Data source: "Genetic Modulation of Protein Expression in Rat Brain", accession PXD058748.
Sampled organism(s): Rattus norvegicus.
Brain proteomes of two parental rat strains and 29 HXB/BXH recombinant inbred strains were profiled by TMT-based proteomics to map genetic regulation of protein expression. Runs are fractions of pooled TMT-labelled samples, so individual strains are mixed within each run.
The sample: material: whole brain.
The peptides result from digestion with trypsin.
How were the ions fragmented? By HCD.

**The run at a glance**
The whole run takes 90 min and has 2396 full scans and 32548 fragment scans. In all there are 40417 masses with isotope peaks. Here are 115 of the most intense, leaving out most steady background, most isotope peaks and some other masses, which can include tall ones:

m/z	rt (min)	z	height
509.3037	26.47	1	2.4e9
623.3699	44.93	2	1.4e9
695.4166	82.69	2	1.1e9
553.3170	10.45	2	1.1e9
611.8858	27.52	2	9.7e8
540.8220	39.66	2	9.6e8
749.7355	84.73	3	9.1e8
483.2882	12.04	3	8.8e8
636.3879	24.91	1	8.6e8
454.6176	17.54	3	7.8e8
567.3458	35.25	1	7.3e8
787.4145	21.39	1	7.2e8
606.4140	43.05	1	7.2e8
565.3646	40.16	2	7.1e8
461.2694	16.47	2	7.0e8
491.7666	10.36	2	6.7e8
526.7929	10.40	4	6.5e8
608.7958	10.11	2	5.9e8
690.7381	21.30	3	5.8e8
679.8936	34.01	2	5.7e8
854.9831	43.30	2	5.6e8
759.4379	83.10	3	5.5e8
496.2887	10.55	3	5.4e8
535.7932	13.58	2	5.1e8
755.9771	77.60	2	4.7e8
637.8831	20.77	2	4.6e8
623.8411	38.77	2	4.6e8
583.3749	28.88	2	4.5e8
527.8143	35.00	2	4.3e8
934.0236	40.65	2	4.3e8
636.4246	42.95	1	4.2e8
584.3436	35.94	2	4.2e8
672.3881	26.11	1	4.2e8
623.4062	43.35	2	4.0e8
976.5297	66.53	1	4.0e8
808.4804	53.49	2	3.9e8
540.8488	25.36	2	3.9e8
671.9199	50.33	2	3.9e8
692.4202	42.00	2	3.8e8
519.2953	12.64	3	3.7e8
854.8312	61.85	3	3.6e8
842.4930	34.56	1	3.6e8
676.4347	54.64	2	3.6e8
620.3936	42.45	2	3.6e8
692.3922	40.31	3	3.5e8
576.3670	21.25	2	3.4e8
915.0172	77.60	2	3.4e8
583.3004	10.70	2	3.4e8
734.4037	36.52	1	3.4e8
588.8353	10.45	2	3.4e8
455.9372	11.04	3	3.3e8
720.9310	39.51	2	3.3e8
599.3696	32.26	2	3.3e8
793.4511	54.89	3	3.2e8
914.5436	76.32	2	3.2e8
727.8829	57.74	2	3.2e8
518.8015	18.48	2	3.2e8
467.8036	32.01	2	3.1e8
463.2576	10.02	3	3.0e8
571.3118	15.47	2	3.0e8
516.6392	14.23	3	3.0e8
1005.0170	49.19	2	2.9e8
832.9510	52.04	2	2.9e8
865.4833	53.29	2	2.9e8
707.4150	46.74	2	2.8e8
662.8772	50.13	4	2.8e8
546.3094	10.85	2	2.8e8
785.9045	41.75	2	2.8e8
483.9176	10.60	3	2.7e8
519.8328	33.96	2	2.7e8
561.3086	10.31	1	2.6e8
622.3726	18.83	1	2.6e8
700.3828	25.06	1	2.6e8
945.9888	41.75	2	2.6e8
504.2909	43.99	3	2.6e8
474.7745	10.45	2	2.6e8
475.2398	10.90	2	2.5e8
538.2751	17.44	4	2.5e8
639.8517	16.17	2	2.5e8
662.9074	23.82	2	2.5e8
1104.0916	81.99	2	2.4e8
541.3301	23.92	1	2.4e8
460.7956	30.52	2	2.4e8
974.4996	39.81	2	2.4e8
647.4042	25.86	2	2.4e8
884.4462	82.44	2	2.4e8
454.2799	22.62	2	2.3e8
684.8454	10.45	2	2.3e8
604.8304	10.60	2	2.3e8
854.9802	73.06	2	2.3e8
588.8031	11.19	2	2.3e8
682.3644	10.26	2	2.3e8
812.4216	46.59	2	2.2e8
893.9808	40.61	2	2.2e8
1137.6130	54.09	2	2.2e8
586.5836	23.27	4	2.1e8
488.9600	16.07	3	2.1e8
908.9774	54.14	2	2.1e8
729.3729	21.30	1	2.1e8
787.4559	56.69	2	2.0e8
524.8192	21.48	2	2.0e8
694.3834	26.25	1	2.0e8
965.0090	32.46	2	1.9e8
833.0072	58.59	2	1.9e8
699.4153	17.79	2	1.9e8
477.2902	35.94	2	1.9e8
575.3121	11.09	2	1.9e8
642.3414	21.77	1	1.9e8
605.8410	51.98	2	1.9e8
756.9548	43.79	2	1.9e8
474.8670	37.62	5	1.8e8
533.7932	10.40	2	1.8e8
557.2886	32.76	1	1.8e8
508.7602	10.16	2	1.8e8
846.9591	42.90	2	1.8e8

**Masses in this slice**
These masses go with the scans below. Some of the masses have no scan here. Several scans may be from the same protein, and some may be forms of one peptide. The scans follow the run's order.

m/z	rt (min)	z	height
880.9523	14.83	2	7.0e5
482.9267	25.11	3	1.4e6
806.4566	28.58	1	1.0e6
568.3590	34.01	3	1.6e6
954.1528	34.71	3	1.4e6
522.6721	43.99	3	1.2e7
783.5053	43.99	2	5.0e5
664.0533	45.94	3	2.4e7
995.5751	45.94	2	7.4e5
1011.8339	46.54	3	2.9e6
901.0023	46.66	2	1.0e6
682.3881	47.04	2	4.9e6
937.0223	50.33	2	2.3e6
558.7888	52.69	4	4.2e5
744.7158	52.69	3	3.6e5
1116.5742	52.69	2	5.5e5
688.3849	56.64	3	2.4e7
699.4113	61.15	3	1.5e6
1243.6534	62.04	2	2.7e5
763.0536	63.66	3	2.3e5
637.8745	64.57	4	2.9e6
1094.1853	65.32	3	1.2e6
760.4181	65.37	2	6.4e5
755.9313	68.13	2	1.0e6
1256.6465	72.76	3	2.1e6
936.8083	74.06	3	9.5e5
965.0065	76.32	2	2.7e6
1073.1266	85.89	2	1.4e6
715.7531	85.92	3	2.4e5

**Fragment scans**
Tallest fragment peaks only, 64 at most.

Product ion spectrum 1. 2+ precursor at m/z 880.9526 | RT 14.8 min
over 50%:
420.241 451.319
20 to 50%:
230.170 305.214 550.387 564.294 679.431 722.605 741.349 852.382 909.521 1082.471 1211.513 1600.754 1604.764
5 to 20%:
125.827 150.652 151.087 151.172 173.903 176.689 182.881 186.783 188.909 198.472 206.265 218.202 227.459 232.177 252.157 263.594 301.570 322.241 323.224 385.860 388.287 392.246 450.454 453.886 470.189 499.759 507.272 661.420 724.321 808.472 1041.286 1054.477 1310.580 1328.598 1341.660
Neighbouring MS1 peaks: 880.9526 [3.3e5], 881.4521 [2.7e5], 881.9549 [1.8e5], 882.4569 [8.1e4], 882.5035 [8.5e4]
Best match: [TMTpro]-DSGC[Carbamidomethyl]QTEEVK[TMTpro]
Certainty: secure, 99%
From: NHS-like 1 (Nhsl1, A0A8I6ASC1)
Fragment annotation:
- cleaved tag, 305.21
- a1, 392.25
- b1, 420.24
- y1, 451.32
- b2, 507.27
- y2, 550.39
- b3, 564.29
- y3-H2O, 661.42
- y3, 679.43
- b4, 724.32
- y4, 808.47
- b5, 852.38
- y5, 909.52
- a7, 1054.48
- b7, 1082.47
- b8, 1211.51
- b9, 1310.58
- y9, 1341.66

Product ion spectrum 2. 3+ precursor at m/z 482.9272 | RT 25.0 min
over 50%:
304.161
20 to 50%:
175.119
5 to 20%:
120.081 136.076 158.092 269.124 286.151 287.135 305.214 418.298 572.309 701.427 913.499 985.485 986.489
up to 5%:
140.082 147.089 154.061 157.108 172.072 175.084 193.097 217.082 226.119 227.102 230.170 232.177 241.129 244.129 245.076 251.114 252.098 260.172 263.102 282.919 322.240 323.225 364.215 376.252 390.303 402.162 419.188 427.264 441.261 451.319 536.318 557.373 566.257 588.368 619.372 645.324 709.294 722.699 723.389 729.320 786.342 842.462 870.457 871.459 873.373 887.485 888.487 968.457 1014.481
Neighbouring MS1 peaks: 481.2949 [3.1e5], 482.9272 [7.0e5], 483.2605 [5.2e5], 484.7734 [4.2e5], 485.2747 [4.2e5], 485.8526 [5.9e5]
Best match: [TMTpro]-IRSGYFDER
Certainty: secure, 99%
From: Creatine kinase U-type, mitochondrial (Ckmt1, P25809)
Fragment annotation:
- immonium F, 120.08
- immonium Y, 136.08
- y1-H2O, 157.11
- y1-NH3, 158.09
- y1, 175.12
- internal-DE-CO, 217.08
- internal-DE, 245.08
- internal-FD, 263.10
- y2-H2O, 286.15
- y2-NH3, 287.14
- y2, 304.16
- cleaved tag, 305.21
- a1, 390.30
- y3-NH3, 402.16
- b1, 418.30
- y3, 419.19
- b5^2, 441.26
- b2-NH3, 557.37
- y4, 566.26
- b7^2, 572.31
- b4-NH3, 701.43
- y5, 729.32
- y6, 786.34
- y7, 873.37

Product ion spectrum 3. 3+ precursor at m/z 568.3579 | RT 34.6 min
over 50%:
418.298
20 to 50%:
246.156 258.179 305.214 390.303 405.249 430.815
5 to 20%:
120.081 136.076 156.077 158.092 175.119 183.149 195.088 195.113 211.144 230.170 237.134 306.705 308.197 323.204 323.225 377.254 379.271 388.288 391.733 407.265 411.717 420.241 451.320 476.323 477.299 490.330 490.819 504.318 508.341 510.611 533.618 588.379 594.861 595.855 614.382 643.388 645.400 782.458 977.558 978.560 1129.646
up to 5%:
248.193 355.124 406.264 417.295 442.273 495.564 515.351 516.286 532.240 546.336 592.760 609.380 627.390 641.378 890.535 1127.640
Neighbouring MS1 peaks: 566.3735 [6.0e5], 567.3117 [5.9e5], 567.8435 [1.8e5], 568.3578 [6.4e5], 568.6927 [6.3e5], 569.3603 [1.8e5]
Best match: [TMTpro]-IPPPLVHGK[TMTpro]H
Certainty: secure, 99%
From: Creatine kinase U-type, mitochondrial (Ckmt1, P25809)
Fragment annotation:
- y1, 156.08
- cleaved tag, 305.21
- internal-PPL, 308.20
- y3^2, 323.20
- a1, 390.30
- y4^2, 391.73
- internal-PPPL, 405.25
- internal-PPLV, 407.27
- b1, 418.30
- internal-PPPLV, 504.32
- b2, 515.35
- y7^2, 546.34
- y2, 588.38
- y8^2, 594.86
- y3-H2O, 627.39
- internal-PPPLVH, 641.38
- y9^2, 643.39
- y3, 645.40
- y4, 782.46

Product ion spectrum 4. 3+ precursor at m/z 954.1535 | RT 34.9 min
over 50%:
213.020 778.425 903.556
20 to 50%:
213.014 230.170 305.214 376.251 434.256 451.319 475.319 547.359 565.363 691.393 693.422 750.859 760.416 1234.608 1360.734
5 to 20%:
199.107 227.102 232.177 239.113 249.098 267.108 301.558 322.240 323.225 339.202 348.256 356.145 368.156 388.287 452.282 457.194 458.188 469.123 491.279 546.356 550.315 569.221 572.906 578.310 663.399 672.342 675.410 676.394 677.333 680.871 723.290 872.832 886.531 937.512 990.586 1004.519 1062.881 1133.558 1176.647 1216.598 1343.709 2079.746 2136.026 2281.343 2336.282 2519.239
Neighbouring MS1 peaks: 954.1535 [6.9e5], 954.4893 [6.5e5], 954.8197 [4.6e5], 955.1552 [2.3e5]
Best match: [TMTpro]-EGSLSPEETHEPSGESPIQNK[TMTpro]
Certainty: secure, 99%
From: Erlin-1 (Erlin1, B1WBY7)
Fragment annotation:
- internal-PE-CO, 199.11
- internal-PE, 227.10
- internal-TH, 239.11
- internal-HE-H2O, 249.10
- internal-HE, 267.11
- cleaved tag, 305.21
- internal-PIQ, 339.20
- internal-PEE, 356.15
- internal-ETH, 368.16
- b1, 434.26
- y1, 451.32
- y5^2, 452.28
- internal-PEET, 457.19
- internal-PSGES, 458.19
- b2, 491.28
- a3, 550.32
- y2, 565.36
- b3, 578.31
- a4, 663.40
- y3-H2O, 675.41
- y3-NH3, 676.39
- b10-H2O^2, 677.33
- y10^2, 680.87
- b4, 691.39
- y3, 693.42
- internal-PEETHE, 723.29
- b11^2, 750.86
- b5-H2O, 760.42
- b5, 778.43
- y5-NH3, 886.53
- y5, 903.56
- y6, 990.59
- b7, 1004.52
- b8, 1133.56
- y8, 1176.65
- b9-H2O, 1216.60
- b9, 1234.61
- y10-NH3, 1343.71
- y10, 1360.73

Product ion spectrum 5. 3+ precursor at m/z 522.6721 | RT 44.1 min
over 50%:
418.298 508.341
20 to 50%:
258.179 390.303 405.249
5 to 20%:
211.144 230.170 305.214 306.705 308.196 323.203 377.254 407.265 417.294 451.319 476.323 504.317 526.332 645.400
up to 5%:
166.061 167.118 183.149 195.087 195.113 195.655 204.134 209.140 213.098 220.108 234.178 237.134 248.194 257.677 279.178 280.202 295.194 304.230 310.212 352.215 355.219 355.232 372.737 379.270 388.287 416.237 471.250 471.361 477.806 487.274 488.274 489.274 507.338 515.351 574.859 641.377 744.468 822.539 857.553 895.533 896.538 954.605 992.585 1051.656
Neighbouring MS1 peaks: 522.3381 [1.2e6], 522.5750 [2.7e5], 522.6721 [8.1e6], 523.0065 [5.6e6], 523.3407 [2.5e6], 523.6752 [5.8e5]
Relative to scan 3, the neutral mass is about 137.06 Da lighter. Shared peaks include that scan's b1 and b2. Shifted by that mass, divided by the ion's charge: that scan's y2 to 451.32 (y1 here), y3 to 508.34 (y2 here), y4 to 645.40 (y3 here), y4^2 to 323.20 (y3^2 here), y7^2 to 477.81 (y6^2 here).
Best match: [TMTpro]-IPPPLVHGK[TMTpro]
Certainty: secure, 99%
From: Creatine kinase U-type, mitochondrial (Ckmt1, P25809)
Fragment annotation:
- internal-PP-CO, 167.12
- internal-PL-CO, 183.15
- internal-HG, 195.09
- internal-PP, 195.11
- internal-VH-CO, 209.14
- internal-PL, 211.14
- internal-VH, 237.13
- cleaved tag, 305.21
- internal-PPL, 308.20
- internal-PLV, 310.21
- y3^2, 323.20
- y4^2, 372.74
- a1, 390.30
- internal-PPPL, 405.25
- internal-PPLV, 407.27
- b1, 418.30
- y1, 451.32
- y6^2, 477.81
- internal-PPPLV, 504.32
- y2, 508.34
- b2, 515.35
- y7^2, 526.33
- y8^2, 574.86
- internal-PPPLVH, 641.38
- y3, 645.40
- y4, 744.47
- b5, 822.54
- y5, 857.55
- y6, 954.61
- y7, 1051.66

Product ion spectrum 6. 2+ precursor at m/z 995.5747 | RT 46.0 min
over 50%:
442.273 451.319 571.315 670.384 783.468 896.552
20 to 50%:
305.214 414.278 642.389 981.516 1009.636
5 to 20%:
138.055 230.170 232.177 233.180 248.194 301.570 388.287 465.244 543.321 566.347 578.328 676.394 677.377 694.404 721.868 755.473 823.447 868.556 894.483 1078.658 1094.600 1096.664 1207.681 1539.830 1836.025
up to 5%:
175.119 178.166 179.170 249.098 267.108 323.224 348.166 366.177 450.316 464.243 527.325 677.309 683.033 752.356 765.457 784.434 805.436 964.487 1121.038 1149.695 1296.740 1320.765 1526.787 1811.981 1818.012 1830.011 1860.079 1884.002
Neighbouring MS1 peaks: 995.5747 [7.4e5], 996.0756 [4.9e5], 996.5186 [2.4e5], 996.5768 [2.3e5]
Best match: [TMTpro]-HEVLLISAEQDK[TMTpro]
Certainty: secure, 99%
From: Vigilin (Hdlbp, Q9Z1A6)
Fragment annotation:
- cleaved tag, 305.21
- a1, 414.28
- b1, 442.27
- y1, 451.32
- a2, 543.32
- y2, 566.35
- b2, 571.32
- a3, 642.39
- b3, 670.38
- y3-H2O, 676.39
- y3-NH3, 677.38
- y3, 694.40
- a4, 755.47
- b4-H2O, 765.46
- b4, 783.47
- y4-H2O, 805.44
- y4, 823.45
- a5, 868.56
- y5, 894.48
- b5, 896.55
- y6-NH3, 964.49
- y6, 981.52
- b6, 1009.64
- b7-H2O, 1078.66
- y7, 1094.60
- b7, 1096.66
- b8-H2O, 1149.70
- y8, 1207.68
- b9, 1296.74
- y9, 1320.77
- b11, 1539.83

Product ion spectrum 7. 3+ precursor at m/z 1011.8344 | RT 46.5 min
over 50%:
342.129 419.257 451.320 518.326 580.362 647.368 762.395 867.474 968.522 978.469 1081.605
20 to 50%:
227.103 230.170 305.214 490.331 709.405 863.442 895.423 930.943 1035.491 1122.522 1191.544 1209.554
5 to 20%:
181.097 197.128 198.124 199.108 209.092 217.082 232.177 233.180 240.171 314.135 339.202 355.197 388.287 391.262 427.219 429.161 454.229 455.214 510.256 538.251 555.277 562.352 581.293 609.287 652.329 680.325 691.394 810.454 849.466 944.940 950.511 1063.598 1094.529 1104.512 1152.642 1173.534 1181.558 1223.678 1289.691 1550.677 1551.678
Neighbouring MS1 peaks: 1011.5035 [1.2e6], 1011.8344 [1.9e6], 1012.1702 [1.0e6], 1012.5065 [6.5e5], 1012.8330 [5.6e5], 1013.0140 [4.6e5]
Best match: [TMTpro]-NVEDTDGSSPEDLM[Oxidation]AALTGTEEK[TMTpro]
Certainty: probable, 90%
From: Reticulon-3 (Rtn3, Q6RJR6)
Fragment annotation:
- internal-PE-CO, 199.11
- internal-PE-H2O, 209.09
- internal-DT, 217.08
- internal-PE, 227.10
- cleaved tag, 305.21
- internal-SPE, 314.14
- internal-PED, 342.13
- a1, 391.26
- b1, 419.26
- internal-SPED, 429.16
- y1, 451.32
- internal-PEDL, 455.21
- a2, 490.33
- b2, 518.33
- y2-H2O, 562.35
- y2, 580.36
- b3, 647.37
- y3-H2O, 691.39
- y3, 709.41
- b4, 762.40
- y4, 810.45
- y5-H2O, 849.47
- b5, 863.44
- y5, 867.47
- y6-H2O, 950.51
- y6, 968.52
- b6, 978.47
- b7, 1035.49
- y7-H2O, 1063.60
- y7, 1081.61
- a8, 1094.53
- b8-H2O, 1104.51
- b8, 1122.52
- y8, 1152.64
- a9, 1181.56
- b9-H2O, 1191.54
- b9, 1209.55
- y9, 1223.68
- b12, 1550.68
- b12 13C, 1551.68

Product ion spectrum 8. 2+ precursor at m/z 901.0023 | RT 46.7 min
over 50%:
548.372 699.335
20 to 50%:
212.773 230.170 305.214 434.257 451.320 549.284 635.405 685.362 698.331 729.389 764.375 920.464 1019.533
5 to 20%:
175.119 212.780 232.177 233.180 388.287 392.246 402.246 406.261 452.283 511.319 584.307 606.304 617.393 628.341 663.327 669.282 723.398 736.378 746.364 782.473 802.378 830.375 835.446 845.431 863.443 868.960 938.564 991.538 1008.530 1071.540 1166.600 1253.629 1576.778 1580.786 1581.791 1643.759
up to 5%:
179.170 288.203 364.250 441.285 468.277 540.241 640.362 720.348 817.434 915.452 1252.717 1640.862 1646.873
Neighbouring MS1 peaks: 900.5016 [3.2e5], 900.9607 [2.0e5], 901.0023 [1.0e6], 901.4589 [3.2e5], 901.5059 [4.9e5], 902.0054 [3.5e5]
Best match: [TMTpro]-EDGGTVGVFSPK[TMTpro]
Certainty: secure, 99%
From: a variant or close relative of Kinesin-like protein KIF1A (Kif1a, F1M4A4)
Fragment annotation:
- cleaved tag, 305.21
- a1, 406.26
- b1, 434.26
- y1, 451.32
- y2, 548.37
- b2, 549.28
- b3, 606.30
- y3-H2O, 617.39
- y3, 635.41
- b4, 663.33
- a5, 736.38
- b5-H2O, 746.36
- b5, 764.38
- y4, 782.47
- a6, 835.45
- b6-H2O, 845.43
- b6, 863.44
- b7, 920.46
- y6, 938.56
- a8, 991.54
- b8, 1019.53
- b9, 1166.60
- y10, 1252.72
- b10, 1253.63

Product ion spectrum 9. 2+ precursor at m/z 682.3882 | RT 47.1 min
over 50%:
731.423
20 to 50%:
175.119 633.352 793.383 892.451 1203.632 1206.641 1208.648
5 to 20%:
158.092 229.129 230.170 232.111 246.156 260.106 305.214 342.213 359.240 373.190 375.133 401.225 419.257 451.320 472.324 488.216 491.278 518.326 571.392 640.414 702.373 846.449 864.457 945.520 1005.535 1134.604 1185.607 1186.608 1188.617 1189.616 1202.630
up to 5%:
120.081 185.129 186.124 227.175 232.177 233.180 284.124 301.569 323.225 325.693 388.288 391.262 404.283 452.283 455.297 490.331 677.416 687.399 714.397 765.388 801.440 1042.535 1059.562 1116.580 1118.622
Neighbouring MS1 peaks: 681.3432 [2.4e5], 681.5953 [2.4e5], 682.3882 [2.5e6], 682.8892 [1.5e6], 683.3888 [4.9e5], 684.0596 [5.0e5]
Best match: [TMTpro]-NVDC[Carbamidomethyl]VLLAR
Certainty: secure, 99%
From: S-methyl-5'-thioadenosine phosphorylase (Mtap, A0A0G2K583)
Fragment annotation:
- y1-NH3, 158.09
- y1, 175.12
- internal-LA, 185.13
- internal-LL, 227.18
- y2-NH3, 229.13
- internal-C[Carbamidomethyl]V-CO, 232.11
- y2, 246.16
- internal-C[Carbamidomethyl]V, 260.11
- cleaved tag, 305.21
- y3-NH3, 342.21
- y3, 359.24
- internal-C[Carbamidomethyl]VL, 373.19
- internal-VDC[Carbamidomethyl], 375.13
- a1, 391.26
- b1, 419.26
- y4-NH3, 455.30
- y4, 472.32
- internal-DC[Carbamidomethyl]VL, 488.22
- a2, 490.33
- b2, 518.33
- y5, 571.39
- b3, 633.35
- y6-NH3, 714.40
- y6, 731.42
- a4, 765.39
- b4, 793.38
- y7, 846.45
- a5, 864.46
- b5, 892.45
- y8, 945.52
- b6, 1005.54
- b7, 1118.62

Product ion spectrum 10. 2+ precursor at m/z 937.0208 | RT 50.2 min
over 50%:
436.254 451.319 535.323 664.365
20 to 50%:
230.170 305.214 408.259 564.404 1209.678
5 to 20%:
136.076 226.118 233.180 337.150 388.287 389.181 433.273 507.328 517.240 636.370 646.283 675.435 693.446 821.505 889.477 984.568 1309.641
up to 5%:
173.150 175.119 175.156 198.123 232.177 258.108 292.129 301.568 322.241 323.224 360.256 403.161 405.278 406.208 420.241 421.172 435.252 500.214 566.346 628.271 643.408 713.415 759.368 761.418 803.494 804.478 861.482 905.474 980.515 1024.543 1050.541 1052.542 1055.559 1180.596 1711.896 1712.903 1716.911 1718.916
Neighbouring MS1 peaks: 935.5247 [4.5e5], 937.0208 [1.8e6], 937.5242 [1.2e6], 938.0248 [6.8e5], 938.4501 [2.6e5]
Best match: [TMTpro]-MVEPQYQELK[TMTpro]
Certainty: secure, 99%
From: Pirin (Pir, Q5M827)
Fragment annotation:
- immonium Y, 136.08
- internal-PQ-CO, 198.12
- internal-PQ, 226.12
- internal-QE, 258.11
- internal-QY, 292.13
- cleaved tag, 305.21
- internal-PQY, 389.18
- internal-YQE-H2O, 403.16
- a1, 408.26
- internal-YQE, 421.17
- b1, 436.25
- y1, 451.32
- a2, 507.33
- internal-PQYQ, 517.24
- b2, 535.32
- y2, 564.40
- a3, 636.37
- internal-PQYQE, 646.28
- b3, 664.37
- y3-H2O, 675.44
- y3, 693.45
- internal-PQYQEL, 759.37
- b4, 761.42
- y4-H2O, 803.49
- y4-NH3, 804.48
- y4, 821.51
- a5, 861.48
- b5, 889.48
- y5, 984.57
- a6, 1024.54
- b6, 1052.54
- b7, 1180.60
- y7, 1209.68
- b8, 1309.64

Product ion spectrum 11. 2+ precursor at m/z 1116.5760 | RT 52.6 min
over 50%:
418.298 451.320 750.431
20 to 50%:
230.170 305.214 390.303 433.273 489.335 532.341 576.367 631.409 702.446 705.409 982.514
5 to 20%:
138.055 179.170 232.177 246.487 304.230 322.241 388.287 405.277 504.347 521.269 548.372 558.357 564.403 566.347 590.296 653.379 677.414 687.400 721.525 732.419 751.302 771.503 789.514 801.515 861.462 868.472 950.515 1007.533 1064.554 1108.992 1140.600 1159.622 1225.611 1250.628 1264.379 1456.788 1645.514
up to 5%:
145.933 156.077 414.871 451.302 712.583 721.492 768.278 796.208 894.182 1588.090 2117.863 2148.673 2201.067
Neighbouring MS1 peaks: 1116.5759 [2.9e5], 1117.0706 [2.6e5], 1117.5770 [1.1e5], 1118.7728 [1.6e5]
Best match: [TMTpro]-LASEYNWGGAEPSDK[TMTpro]
Certainty: secure, 99%
From: N-terminal kinase-like protein (Scyl1, Q5M9F8)
Fragment annotation:
- cleaved tag, 305.21
- a1, 390.30
- b1, 418.30
- y1, 451.32
- b2, 489.34
- a3, 548.37
- b3-H2O, 558.36
- y2, 566.35
- b3, 576.37
- y3, 653.38
- a4, 677.41
- b4-H2O, 687.40
- b4, 705.41
- y4-H2O, 732.42
- y4, 750.43
- y5-H2O, 861.46
- b5, 868.47
- y6, 950.52
- b6, 982.51
- y7, 1007.53
- y8, 1064.55
- b8, 1225.61
- y9, 1250.63

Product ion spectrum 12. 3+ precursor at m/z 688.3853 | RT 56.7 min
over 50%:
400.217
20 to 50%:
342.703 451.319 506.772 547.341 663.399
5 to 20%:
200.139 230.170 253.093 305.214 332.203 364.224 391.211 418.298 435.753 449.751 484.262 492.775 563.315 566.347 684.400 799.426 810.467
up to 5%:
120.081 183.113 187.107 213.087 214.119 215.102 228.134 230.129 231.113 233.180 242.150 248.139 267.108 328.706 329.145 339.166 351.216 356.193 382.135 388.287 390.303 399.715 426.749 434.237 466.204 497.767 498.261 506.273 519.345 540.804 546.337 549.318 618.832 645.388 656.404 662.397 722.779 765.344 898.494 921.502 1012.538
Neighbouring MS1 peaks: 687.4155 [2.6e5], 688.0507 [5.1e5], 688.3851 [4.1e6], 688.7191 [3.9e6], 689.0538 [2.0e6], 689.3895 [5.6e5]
Best match: [TMTpro]-LEHDVNIQFPDK[TMTpro]
Certainty: secure, 99%
From: Vigilin (Hdlbp, Q9Z1A6)
Fragment annotation:
- immonium F, 120.08
- internal-DV-CO, 187.11
- internal-NI-CO, 200.14
- internal-PD, 213.09
- internal-VN, 214.12
- internal-DV, 215.10
- internal-NI, 228.13
- internal-IQ, 242.15
- internal-HD, 253.09
- internal-EH, 267.11
- cleaved tag, 305.21
- internal-DVN, 329.15
- y3^2, 332.20
- b3^2, 342.70
- internal-NIQ, 356.19
- internal-EHD, 382.14
- a1, 390.30
- b4-H2O^2, 391.21
- b4^2, 400.22
- b1, 418.30
- b5^2, 449.75
- y1, 451.32
- internal-HDVN, 466.20
- b6-H2O^2, 497.77
- b6-NH3^2, 498.26
- y10^3, 506.27
- b6^2, 506.77
- a2, 519.35
- b2, 547.34
- y2-NH3, 549.32
- b7^2, 563.32
- y2, 566.35
- b8-NH3^2, 618.83
- y3-H2O, 645.39
- a3, 656.40
- y3, 663.40
- b3, 684.40
- b4, 799.43
- y4, 810.47
- b5, 898.49
- y5-NH3, 921.50
- b6, 1012.54

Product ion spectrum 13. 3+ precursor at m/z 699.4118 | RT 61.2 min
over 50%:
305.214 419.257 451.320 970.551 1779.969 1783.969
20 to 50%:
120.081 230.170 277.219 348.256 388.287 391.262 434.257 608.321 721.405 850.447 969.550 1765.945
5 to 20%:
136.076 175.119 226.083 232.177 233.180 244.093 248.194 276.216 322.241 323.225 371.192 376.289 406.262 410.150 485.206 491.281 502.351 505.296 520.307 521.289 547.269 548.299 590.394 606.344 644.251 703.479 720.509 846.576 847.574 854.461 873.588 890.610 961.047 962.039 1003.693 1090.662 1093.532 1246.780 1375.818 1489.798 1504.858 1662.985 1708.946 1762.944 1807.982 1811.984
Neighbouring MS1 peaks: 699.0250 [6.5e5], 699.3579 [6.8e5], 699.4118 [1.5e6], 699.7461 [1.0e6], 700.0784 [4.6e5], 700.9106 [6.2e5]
Best match: [TMTpro]-ESSIENEIAVLRK[TMTpro]
Certainty: secure, 99%
From: calcium/calmodulin-dependent protein kinase (Camk1d, A6JLY7)
Fragment annotation:
- cleaved tag, 305.21
- a1, 406.26
- b1, 434.26
- y1, 451.32
- y6^2, 502.35
- b2, 521.29
- y2-NH3, 590.39
- b3, 608.32
- y3-NH3, 703.48
- y3, 720.51
- b4, 721.41
- b5, 850.45
- y5-NH3, 873.59
- y5, 890.61
- y6, 1003.69
- b7, 1093.53
- y8, 1246.78
- y9, 1375.82
- b11, 1489.80
- y12, 1662.99

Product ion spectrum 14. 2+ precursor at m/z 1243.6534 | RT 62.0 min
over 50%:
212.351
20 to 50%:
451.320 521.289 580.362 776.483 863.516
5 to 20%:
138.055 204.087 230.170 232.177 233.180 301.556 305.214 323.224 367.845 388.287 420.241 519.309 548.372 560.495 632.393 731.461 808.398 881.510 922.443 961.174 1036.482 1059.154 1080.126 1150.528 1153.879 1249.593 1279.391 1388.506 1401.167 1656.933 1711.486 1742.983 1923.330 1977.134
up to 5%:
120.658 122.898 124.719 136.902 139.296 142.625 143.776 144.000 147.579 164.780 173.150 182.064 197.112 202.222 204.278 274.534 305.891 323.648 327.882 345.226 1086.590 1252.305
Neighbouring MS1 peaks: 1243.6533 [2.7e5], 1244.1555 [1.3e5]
Best match: [TMTpro]-TDTGENNNVFNLSPVEK[TMTpro]
Certainty: secure, 98%
From: Phosphatidylinositol transfer protein, membrane-associated 2 (Pitpnm2, A0A8I6AUE0)
Fragment annotation:
- cleaved tag, 305.21
- y1, 451.32
- b2, 521.29
- y2, 580.36
- y4, 776.48
- b5, 808.40
- y5, 863.52
- b6, 922.44
- b7, 1036.48
- b8, 1150.53
- b9, 1249.59

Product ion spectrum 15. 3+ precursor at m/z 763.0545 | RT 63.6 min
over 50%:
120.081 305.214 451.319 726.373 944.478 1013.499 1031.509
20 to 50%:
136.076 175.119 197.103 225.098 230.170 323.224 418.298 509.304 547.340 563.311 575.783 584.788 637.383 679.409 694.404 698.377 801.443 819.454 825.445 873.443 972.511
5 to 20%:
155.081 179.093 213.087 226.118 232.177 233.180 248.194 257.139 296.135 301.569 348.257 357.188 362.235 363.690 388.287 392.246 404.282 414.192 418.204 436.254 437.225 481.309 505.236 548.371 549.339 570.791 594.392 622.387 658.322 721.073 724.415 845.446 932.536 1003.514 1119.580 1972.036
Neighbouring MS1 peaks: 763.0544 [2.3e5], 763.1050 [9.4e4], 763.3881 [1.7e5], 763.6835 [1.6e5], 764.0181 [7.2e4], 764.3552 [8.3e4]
Best match: [TMTpro]-SGNYFASHFFMGGEK[TMTpro]
Certainty: secure, 99%
From: a variant or close relative of E3 ubiquitin-protein ligase MGRN1 (Mgrn1, Q5XIQ4)
Fragment annotation:
- immonium F, 120.08
- immonium Y, 136.08
- internal-SH-CO, 197.10
- internal-SH, 225.10
- internal-ASH, 296.14
- cleaved tag, 305.21
- b1, 392.25
- y1, 451.32
- b3, 563.31
- b8-H2O^2, 575.78
- b8^2, 584.79
- y3, 637.38
- b9^2, 658.32
- y4, 694.40
- a4, 698.38
- b4, 726.37
- y5, 825.45
- a5, 845.45
- b5, 873.44
- b6, 944.48
- y6, 972.51
- a7, 1003.51
- b7-H2O, 1013.50
- b7, 1031.51
- y7, 1119.58

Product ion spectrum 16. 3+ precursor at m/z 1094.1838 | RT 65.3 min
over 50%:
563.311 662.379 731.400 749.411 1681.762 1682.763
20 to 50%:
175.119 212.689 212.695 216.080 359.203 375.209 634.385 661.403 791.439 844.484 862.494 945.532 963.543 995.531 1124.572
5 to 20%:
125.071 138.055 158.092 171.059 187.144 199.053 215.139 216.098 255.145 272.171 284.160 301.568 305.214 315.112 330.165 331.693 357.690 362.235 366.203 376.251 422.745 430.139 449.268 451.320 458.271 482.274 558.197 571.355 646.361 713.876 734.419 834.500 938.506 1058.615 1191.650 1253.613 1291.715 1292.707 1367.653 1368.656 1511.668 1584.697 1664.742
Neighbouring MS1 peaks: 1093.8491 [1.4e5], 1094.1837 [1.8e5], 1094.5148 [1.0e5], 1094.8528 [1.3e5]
Best match: [TMTpro]-GSNVSLTLDM[Oxidation]C[Carbamidomethyl]TPGC[Carbamidomethyl]NEEGFGYLVSPR
Certainty: secure, 99%
From: Tyrosine-protein phosphatase non-receptor type 5 (Ptpn5, P35234)
Fragment annotation:
- y1-NH3, 158.09
- y1, 175.12
- internal-LT-CO, 187.14
- internal-LT, 215.14
- y2-NH3, 255.15
- y2, 272.17
- internal-VSP, 284.16
- cleaved tag, 305.21
- internal-PGC[Carbamidomethyl], 315.11
- internal-TLD, 330.17
- y3, 359.20
- b1, 362.24
- b2, 449.27
- y4, 458.27
- internal-PGC[Carbamidomethyl]NE, 558.20
- b3, 563.31
- y5, 571.36
- a4, 634.39
- b4, 662.38
- b5-H2O, 731.40
- y6, 734.42
- b5, 749.41
- y7, 791.44
- a6, 834.50
- b6-H2O, 844.48
- b6, 862.49
- y8, 938.51
- b7-H2O, 945.53
- b7, 963.54
- y9, 995.53
- b8-H2O, 1058.62
- y10, 1124.57
- b9, 1191.65
- y11, 1253.61
- y12, 1367.65
- y12 13C, 1368.66
- y14, 1584.70
- y15-NH3, 1664.74
- y15, 1681.76
- y15 13C, 1682.76

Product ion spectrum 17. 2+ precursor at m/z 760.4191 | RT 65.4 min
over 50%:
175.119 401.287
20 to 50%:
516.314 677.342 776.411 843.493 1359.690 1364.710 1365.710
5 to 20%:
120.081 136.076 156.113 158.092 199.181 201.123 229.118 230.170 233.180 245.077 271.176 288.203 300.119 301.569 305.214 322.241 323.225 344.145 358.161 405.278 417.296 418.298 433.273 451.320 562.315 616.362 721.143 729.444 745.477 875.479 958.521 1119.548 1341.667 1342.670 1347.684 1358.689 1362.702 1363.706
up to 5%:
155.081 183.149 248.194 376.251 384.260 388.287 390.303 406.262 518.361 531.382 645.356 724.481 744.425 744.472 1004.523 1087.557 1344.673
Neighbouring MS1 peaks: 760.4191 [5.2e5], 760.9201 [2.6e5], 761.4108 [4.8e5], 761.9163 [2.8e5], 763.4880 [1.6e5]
Best match: [TMTpro]-QEDVVEDLLR
Certainty: secure, 99%
From: Nuclear factor NF-kappa-B p105 subunit (Nfkb1, Q63369)
Fragment annotation:
- y1-NH3, 158.09
- y1, 175.12
- internal-VE-CO, 201.12
- internal-VE, 229.12
- internal-ED, 245.08
- y2-NH3, 271.18
- y2, 288.20
- cleaved tag, 305.21
- internal-EDV, 344.15
- internal-EDL, 358.16
- y3-NH3, 384.26
- y3, 401.29
- a1, 405.28
- b1, 433.27
- y4, 516.31
- b2, 562.32
- y5, 645.36
- b3, 677.34
- y6, 744.43
- b4, 776.41
- y7, 843.49
- b5, 875.48
- y8, 958.52
- b6, 1004.52
- y9, 1087.56
- b7, 1119.55

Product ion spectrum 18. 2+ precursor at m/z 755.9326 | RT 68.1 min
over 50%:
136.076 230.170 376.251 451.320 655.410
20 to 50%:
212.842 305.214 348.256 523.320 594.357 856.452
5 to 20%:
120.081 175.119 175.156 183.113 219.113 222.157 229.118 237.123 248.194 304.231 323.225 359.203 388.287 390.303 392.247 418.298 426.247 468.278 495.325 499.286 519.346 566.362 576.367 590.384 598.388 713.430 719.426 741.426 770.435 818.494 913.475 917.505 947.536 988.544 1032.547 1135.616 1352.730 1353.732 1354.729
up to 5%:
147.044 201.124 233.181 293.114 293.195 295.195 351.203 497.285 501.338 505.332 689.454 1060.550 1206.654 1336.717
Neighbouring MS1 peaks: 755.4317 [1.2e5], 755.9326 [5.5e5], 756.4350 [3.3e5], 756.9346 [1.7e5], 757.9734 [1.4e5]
Best match: [TMTpro]-AFAFDGFK[TMTpro]
Certainty: secure, 99%
From: Ryanodine receptor 2 (Ryr2, B0LPN4)
Fragment annotation:
- immonium F, 120.08
- internal-FA, 219.11
- cleaved tag, 305.21
- a1, 348.26
- b1, 376.25
- y1, 451.32
- a2, 495.33
- b2, 523.32
- a3, 566.36
- b3, 594.36
- y2, 598.39
- y3, 655.41
- a4, 713.43
- b4, 741.43
- y4, 770.44
- b5, 856.45
- b6, 913.48
- y5, 917.51
- y6, 988.54
- a7, 1032.55
- b7, 1060.55
- y7, 1135.62

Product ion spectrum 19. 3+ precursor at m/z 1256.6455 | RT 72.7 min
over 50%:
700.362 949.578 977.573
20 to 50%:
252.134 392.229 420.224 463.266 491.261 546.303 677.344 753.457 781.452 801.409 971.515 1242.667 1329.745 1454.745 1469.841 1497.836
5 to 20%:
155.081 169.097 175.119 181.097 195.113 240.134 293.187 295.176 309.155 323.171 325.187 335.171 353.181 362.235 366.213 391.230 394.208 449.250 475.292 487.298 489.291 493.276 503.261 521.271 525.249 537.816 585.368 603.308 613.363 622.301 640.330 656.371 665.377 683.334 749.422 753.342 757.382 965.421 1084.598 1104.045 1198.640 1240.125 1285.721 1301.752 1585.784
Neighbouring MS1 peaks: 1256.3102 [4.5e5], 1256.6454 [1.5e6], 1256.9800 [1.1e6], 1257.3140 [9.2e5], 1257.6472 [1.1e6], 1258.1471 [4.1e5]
Best match: [TMTpro]-GAM[Oxidation]PPAPVPPGTPAPPGPAAMMPDGTLGLTPPTTER
Certainty: probable, 85%
From: Non-POU domain-containing octamer-binding protein (Nono, Q5FVM4)
Fragment annotation:
- y1, 175.12
- internal-PAA, 240.13
- internal-PPG, 252.13
- internal-APPG, 323.17
- internal-PPGT, 353.18
- b1, 362.24
- internal-PGPAA, 394.21
- internal-PAPPG, 420.22
- internal-PPGPAA, 491.26
- internal-PPGTPA, 521.27
- internal-PGPAAM, 525.25
- y5, 603.31
- b4-CH4SO, 613.36
- y6-NH3, 683.33
- y6, 700.36
- b6-CH4SO, 781.45
- y7, 801.41
- y9, 971.52
- b8-CH4SO, 977.57
- y10, 1084.60
- y22^2, 1104.05
- y12, 1242.67
- b12-CH4SO, 1329.75
- y14, 1454.75
- b14-CH4SO, 1497.84
- y15, 1585.78

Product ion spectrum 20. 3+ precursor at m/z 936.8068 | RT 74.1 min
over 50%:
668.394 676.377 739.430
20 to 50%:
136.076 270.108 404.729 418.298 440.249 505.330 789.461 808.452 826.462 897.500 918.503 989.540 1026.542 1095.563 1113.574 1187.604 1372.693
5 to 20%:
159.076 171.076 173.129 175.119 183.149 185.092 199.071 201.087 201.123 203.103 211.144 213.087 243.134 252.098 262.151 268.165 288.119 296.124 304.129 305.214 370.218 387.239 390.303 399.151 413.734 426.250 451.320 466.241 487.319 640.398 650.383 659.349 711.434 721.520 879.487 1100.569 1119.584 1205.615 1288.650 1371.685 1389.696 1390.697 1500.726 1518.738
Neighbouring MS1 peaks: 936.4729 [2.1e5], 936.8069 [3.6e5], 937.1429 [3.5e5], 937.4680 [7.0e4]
Best match: [TMTpro]-LSYASAESLETM[Oxidation]SEAELPLGFSR
Certainty: secure, 99%
From: SRC kinase signaling inhibitor 1 (Srcin1, Q9QXY2)
Fragment annotation:
- immonium Y, 136.08
- internal-AS, 159.08
- internal-SL-CO, 173.13
- y1, 175.12
- internal-LP-CO, 183.15
- internal-AE, 201.09
- internal-SL, 201.12
- internal-LP, 211.14
- internal-LE, 243.13
- y2, 262.15
- internal-PLG, 268.17
- internal-SAE-H2O, 270.11
- internal-SAE, 288.12
- cleaved tag, 305.21
- a1, 390.30
- b1, 418.30
- y4, 466.24
- b2-H2O, 487.32
- b2, 505.33
- a3, 640.40
- b3-H2O, 650.38
- y6-NH3, 659.35
- b3, 668.39
- y6, 676.38
- a4, 711.43
- b4, 739.43
- y7, 789.46
- b5-H2O, 808.45
- b5, 826.46
- b6-H2O, 879.49
- b6, 897.50
- y8, 918.50
- y9, 989.54
- b7, 1026.54
- b8-H2O, 1095.56
- y10-H2O, 1100.57
- b8, 1113.57
- y11-H2O, 1187.60
- y11, 1205.62
- y12-CH4SO, 1288.65
- y13-CH4SO, 1389.70
- y13-CH4SO 13C, 1390.70
- y14-CH4SO, 1518.74

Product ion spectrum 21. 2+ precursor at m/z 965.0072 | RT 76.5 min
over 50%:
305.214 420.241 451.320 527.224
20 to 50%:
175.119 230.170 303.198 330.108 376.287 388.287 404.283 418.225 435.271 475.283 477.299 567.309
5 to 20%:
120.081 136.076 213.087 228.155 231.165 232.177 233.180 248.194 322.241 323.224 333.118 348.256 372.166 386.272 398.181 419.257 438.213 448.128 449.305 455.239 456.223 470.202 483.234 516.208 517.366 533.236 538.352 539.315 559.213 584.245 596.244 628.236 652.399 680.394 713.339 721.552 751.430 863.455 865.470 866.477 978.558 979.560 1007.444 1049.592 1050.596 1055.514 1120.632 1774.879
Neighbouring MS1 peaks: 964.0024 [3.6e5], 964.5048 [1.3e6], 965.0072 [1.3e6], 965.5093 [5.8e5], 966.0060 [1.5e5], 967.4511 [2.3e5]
Best match: [TMTpro]-VLQNDEFTQDLFR
Certainty: probable, 90%
From: a variant or close relative of Ryanodine receptor 2 (Ryr2, B0LPN4)
Fragment annotation:
- immonium F, 120.08
- y1, 175.12
- cleaved tag, 305.21
- a1, 376.29
- b1, 404.28
- y3, 435.27
- b2, 517.37
- y8, 1055.51

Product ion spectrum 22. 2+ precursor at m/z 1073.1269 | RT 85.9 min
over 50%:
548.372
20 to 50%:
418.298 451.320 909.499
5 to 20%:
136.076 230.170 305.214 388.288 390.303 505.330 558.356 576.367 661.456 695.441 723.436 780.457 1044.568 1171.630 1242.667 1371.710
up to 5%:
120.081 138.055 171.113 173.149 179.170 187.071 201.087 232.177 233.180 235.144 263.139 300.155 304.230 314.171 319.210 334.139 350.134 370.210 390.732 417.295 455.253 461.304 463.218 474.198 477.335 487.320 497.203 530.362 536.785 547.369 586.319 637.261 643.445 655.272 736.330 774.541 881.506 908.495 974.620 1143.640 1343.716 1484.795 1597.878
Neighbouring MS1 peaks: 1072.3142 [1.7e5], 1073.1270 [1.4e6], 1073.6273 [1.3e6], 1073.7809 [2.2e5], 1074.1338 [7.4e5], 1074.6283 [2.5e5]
Best match: [TMTpro]-LSAFGEYVAEILPK[TMTpro]
Certainty: secure, 99%
From: NADH dehydrogenase [ubiquinone] iron-sulfur protein 3, mitochondrial (Ndufs3, D3ZG43)
Fragment annotation:
- immonium F, 120.08
- immonium Y, 136.08
- internal-VA, 171.11
- internal-GE, 187.07
- internal-AE, 201.09
- internal-YV-CO, 235.14
- internal-YV, 263.14
- internal-VAE, 300.16
- cleaved tag, 305.21
- internal-AEI, 314.17
- internal-FGE, 334.14
- internal-GEY, 350.13
- a1, 390.30
- b1, 418.30
- y1, 451.32
- internal-EYVA, 463.22
- a2, 477.34
- b2-H2O, 487.32
- internal-FGEY, 497.20
- b2, 505.33
- y2-H2O, 530.36
- y2, 548.37
- b3-H2O, 558.36
- b3, 576.37
- y3-H2O, 643.45
- y3, 661.46
- a4, 695.44
- b4, 723.44
- y4, 774.54
- b5, 780.46
- a6, 881.51
- b6, 909.50
- y6, 974.62
- a8, 1143.64
- b8, 1171.63
- b9, 1242.67
- a10, 1343.72
- b10, 1371.71
- b11, 1484.80
- b12, 1597.88

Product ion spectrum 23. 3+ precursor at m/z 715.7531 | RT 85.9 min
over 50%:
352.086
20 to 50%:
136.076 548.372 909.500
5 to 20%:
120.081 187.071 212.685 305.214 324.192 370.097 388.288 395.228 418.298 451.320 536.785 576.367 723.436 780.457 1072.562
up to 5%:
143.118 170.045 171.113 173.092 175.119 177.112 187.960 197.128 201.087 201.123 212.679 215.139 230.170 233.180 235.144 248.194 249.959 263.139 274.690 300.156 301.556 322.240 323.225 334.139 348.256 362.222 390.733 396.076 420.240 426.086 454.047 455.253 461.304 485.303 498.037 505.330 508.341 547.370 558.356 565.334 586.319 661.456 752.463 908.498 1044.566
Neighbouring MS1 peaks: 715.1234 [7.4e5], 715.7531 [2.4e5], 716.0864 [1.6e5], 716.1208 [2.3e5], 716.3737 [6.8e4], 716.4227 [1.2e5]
Same neutral mass as scan 22, in a different charge state and at about the same time. Recurring here: that scan's b2, b3, b4, b5, b6, y1, y2 and y3.
Best match: [TMTpro]-LSAFGEYVAEILPK[TMTpro]
Certainty: secure, 99%
From: NADH dehydrogenase [ubiquinone] iron-sulfur protein 3, mitochondrial (Ndufs3, D3ZG43)
Fragment annotation:
- immonium F, 120.08
- immonium Y, 136.08
- internal-VA-CO, 143.12
- internal-VA, 171.11
- internal-AE-CO, 173.09
- internal-GE, 187.07
- internal-AE, 201.09
- internal-YV-CO, 235.14
- internal-YV, 263.14
- y2^2, 274.69
- internal-VAE, 300.16
- cleaved tag, 305.21
- internal-FGE, 334.14
- b1, 418.30
- y1, 451.32
- b2, 505.33
- y2, 548.37
- b3-H2O, 558.36
- b3, 576.37
- y3, 661.46
- b4, 723.44
- a5, 752.46
- b5, 780.46
- b6, 909.50
- a7, 1044.57
- b7, 1072.56

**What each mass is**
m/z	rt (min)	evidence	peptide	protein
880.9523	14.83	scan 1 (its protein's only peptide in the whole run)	[TMTpro]-DSGC[Carbamidomethyl]QTEEVK[TMTpro]	Nhsl1 (rests on one peptide)
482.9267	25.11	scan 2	[TMTpro]-IRSGYFDER	Ckmt1
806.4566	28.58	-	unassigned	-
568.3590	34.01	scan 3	[TMTpro]-IPPPLVHGK[TMTpro]H	Ckmt1
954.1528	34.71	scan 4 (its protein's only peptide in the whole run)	[TMTpro]-EGSLSPEETHEPSGESPIQNK[TMTpro]	Erlin1 (rests on one peptide)
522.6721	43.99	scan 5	[TMTpro]-IPPPLVHGK[TMTpro]	Ckmt1
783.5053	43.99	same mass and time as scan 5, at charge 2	[TMTpro]-IPPPLVHGK[TMTpro]	Ckmt1
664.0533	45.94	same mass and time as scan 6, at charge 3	[TMTpro]-HEVLLISAEQDK[TMTpro]	Hdlbp
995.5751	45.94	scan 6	[TMTpro]-HEVLLISAEQDK[TMTpro]	Hdlbp
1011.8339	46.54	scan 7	[TMTpro]-NVEDTDGSSPEDLM[Oxidation]AALTGTEEK[TMTpro]	Rtn3
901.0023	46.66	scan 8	[TMTpro]-EDGGTVGVFSPK[TMTpro]	a variant or close relative of Kif1a
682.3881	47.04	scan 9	[TMTpro]-NVDC[Carbamidomethyl]VLLAR	Mtap
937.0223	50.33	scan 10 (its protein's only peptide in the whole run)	[TMTpro]-MVEPQYQELK[TMTpro]	Pir (rests on one peptide)
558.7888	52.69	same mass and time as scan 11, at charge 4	[TMTpro]-LASEYNWGGAEPSDK[TMTpro]	Scyl1
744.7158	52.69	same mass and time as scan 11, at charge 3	[TMTpro]-LASEYNWGGAEPSDK[TMTpro]	Scyl1
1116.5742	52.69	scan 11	[TMTpro]-LASEYNWGGAEPSDK[TMTpro]	Scyl1
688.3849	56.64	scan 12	[TMTpro]-LEHDVNIQFPDK[TMTpro]	Hdlbp
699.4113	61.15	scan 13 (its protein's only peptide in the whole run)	[TMTpro]-ESSIENEIAVLRK[TMTpro]	Camk1d (rests on one peptide)
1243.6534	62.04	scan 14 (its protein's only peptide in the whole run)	[TMTpro]-TDTGENNNVFNLSPVEK[TMTpro]	Pitpnm2 (rests on one peptide)
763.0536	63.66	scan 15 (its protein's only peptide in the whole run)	[TMTpro]-SGNYFASHFFMGGEK[TMTpro]	a variant or close relative of Mgrn1 (rests on one peptide)
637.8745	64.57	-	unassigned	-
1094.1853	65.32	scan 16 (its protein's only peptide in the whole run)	[TMTpro]-GSNVSLTLDM[Oxidation]C[Carbamidomethyl]TPGC[Carbamidomethyl]NEEGFGYLVSPR	Ptpn5 (rests on one peptide)
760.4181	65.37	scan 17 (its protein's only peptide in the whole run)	[TMTpro]-QEDVVEDLLR	Nfkb1 (rests on one peptide)
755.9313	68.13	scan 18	[TMTpro]-AFAFDGFK[TMTpro]	Ryr2
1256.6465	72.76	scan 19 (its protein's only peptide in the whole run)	[TMTpro]-GAM[Oxidation]PPAPVPPGTPAPPGPAAMMPDGTLGLTPPTTER	Nono (rests on one peptide)
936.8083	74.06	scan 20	[TMTpro]-LSYASAESLETM[Oxidation]SEAELPLGFSR	Srcin1
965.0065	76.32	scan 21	[TMTpro]-VLQNDEFTQDLFR	a variant or close relative of Ryr2
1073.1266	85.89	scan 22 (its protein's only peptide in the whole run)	[TMTpro]-LSAFGEYVAEILPK[TMTpro]	Ndufs3 (rests on one peptide)
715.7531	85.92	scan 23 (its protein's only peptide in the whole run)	[TMTpro]-LSAFGEYVAEILPK[TMTpro]	Ndufs3 (rests on one peptide)

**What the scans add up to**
- Scans 2, 3 and 5: 3 peptides of Creatine kinase U-type, mitochondrial (Ckmt1, P25809). These scans cover residues 150-158 and 409-418 of its 418 residues.
- Scans 6 and 12: 2 peptides of Vigilin (Hdlbp, Q9Z1A6). These scans cover residues 210-221 and 1080-1091 of its 1268 residues.
- Scans 18 and 21: 2 peptides of Ryanodine receptor 2 (Ryr2, B0LPN4) or of its close relatives.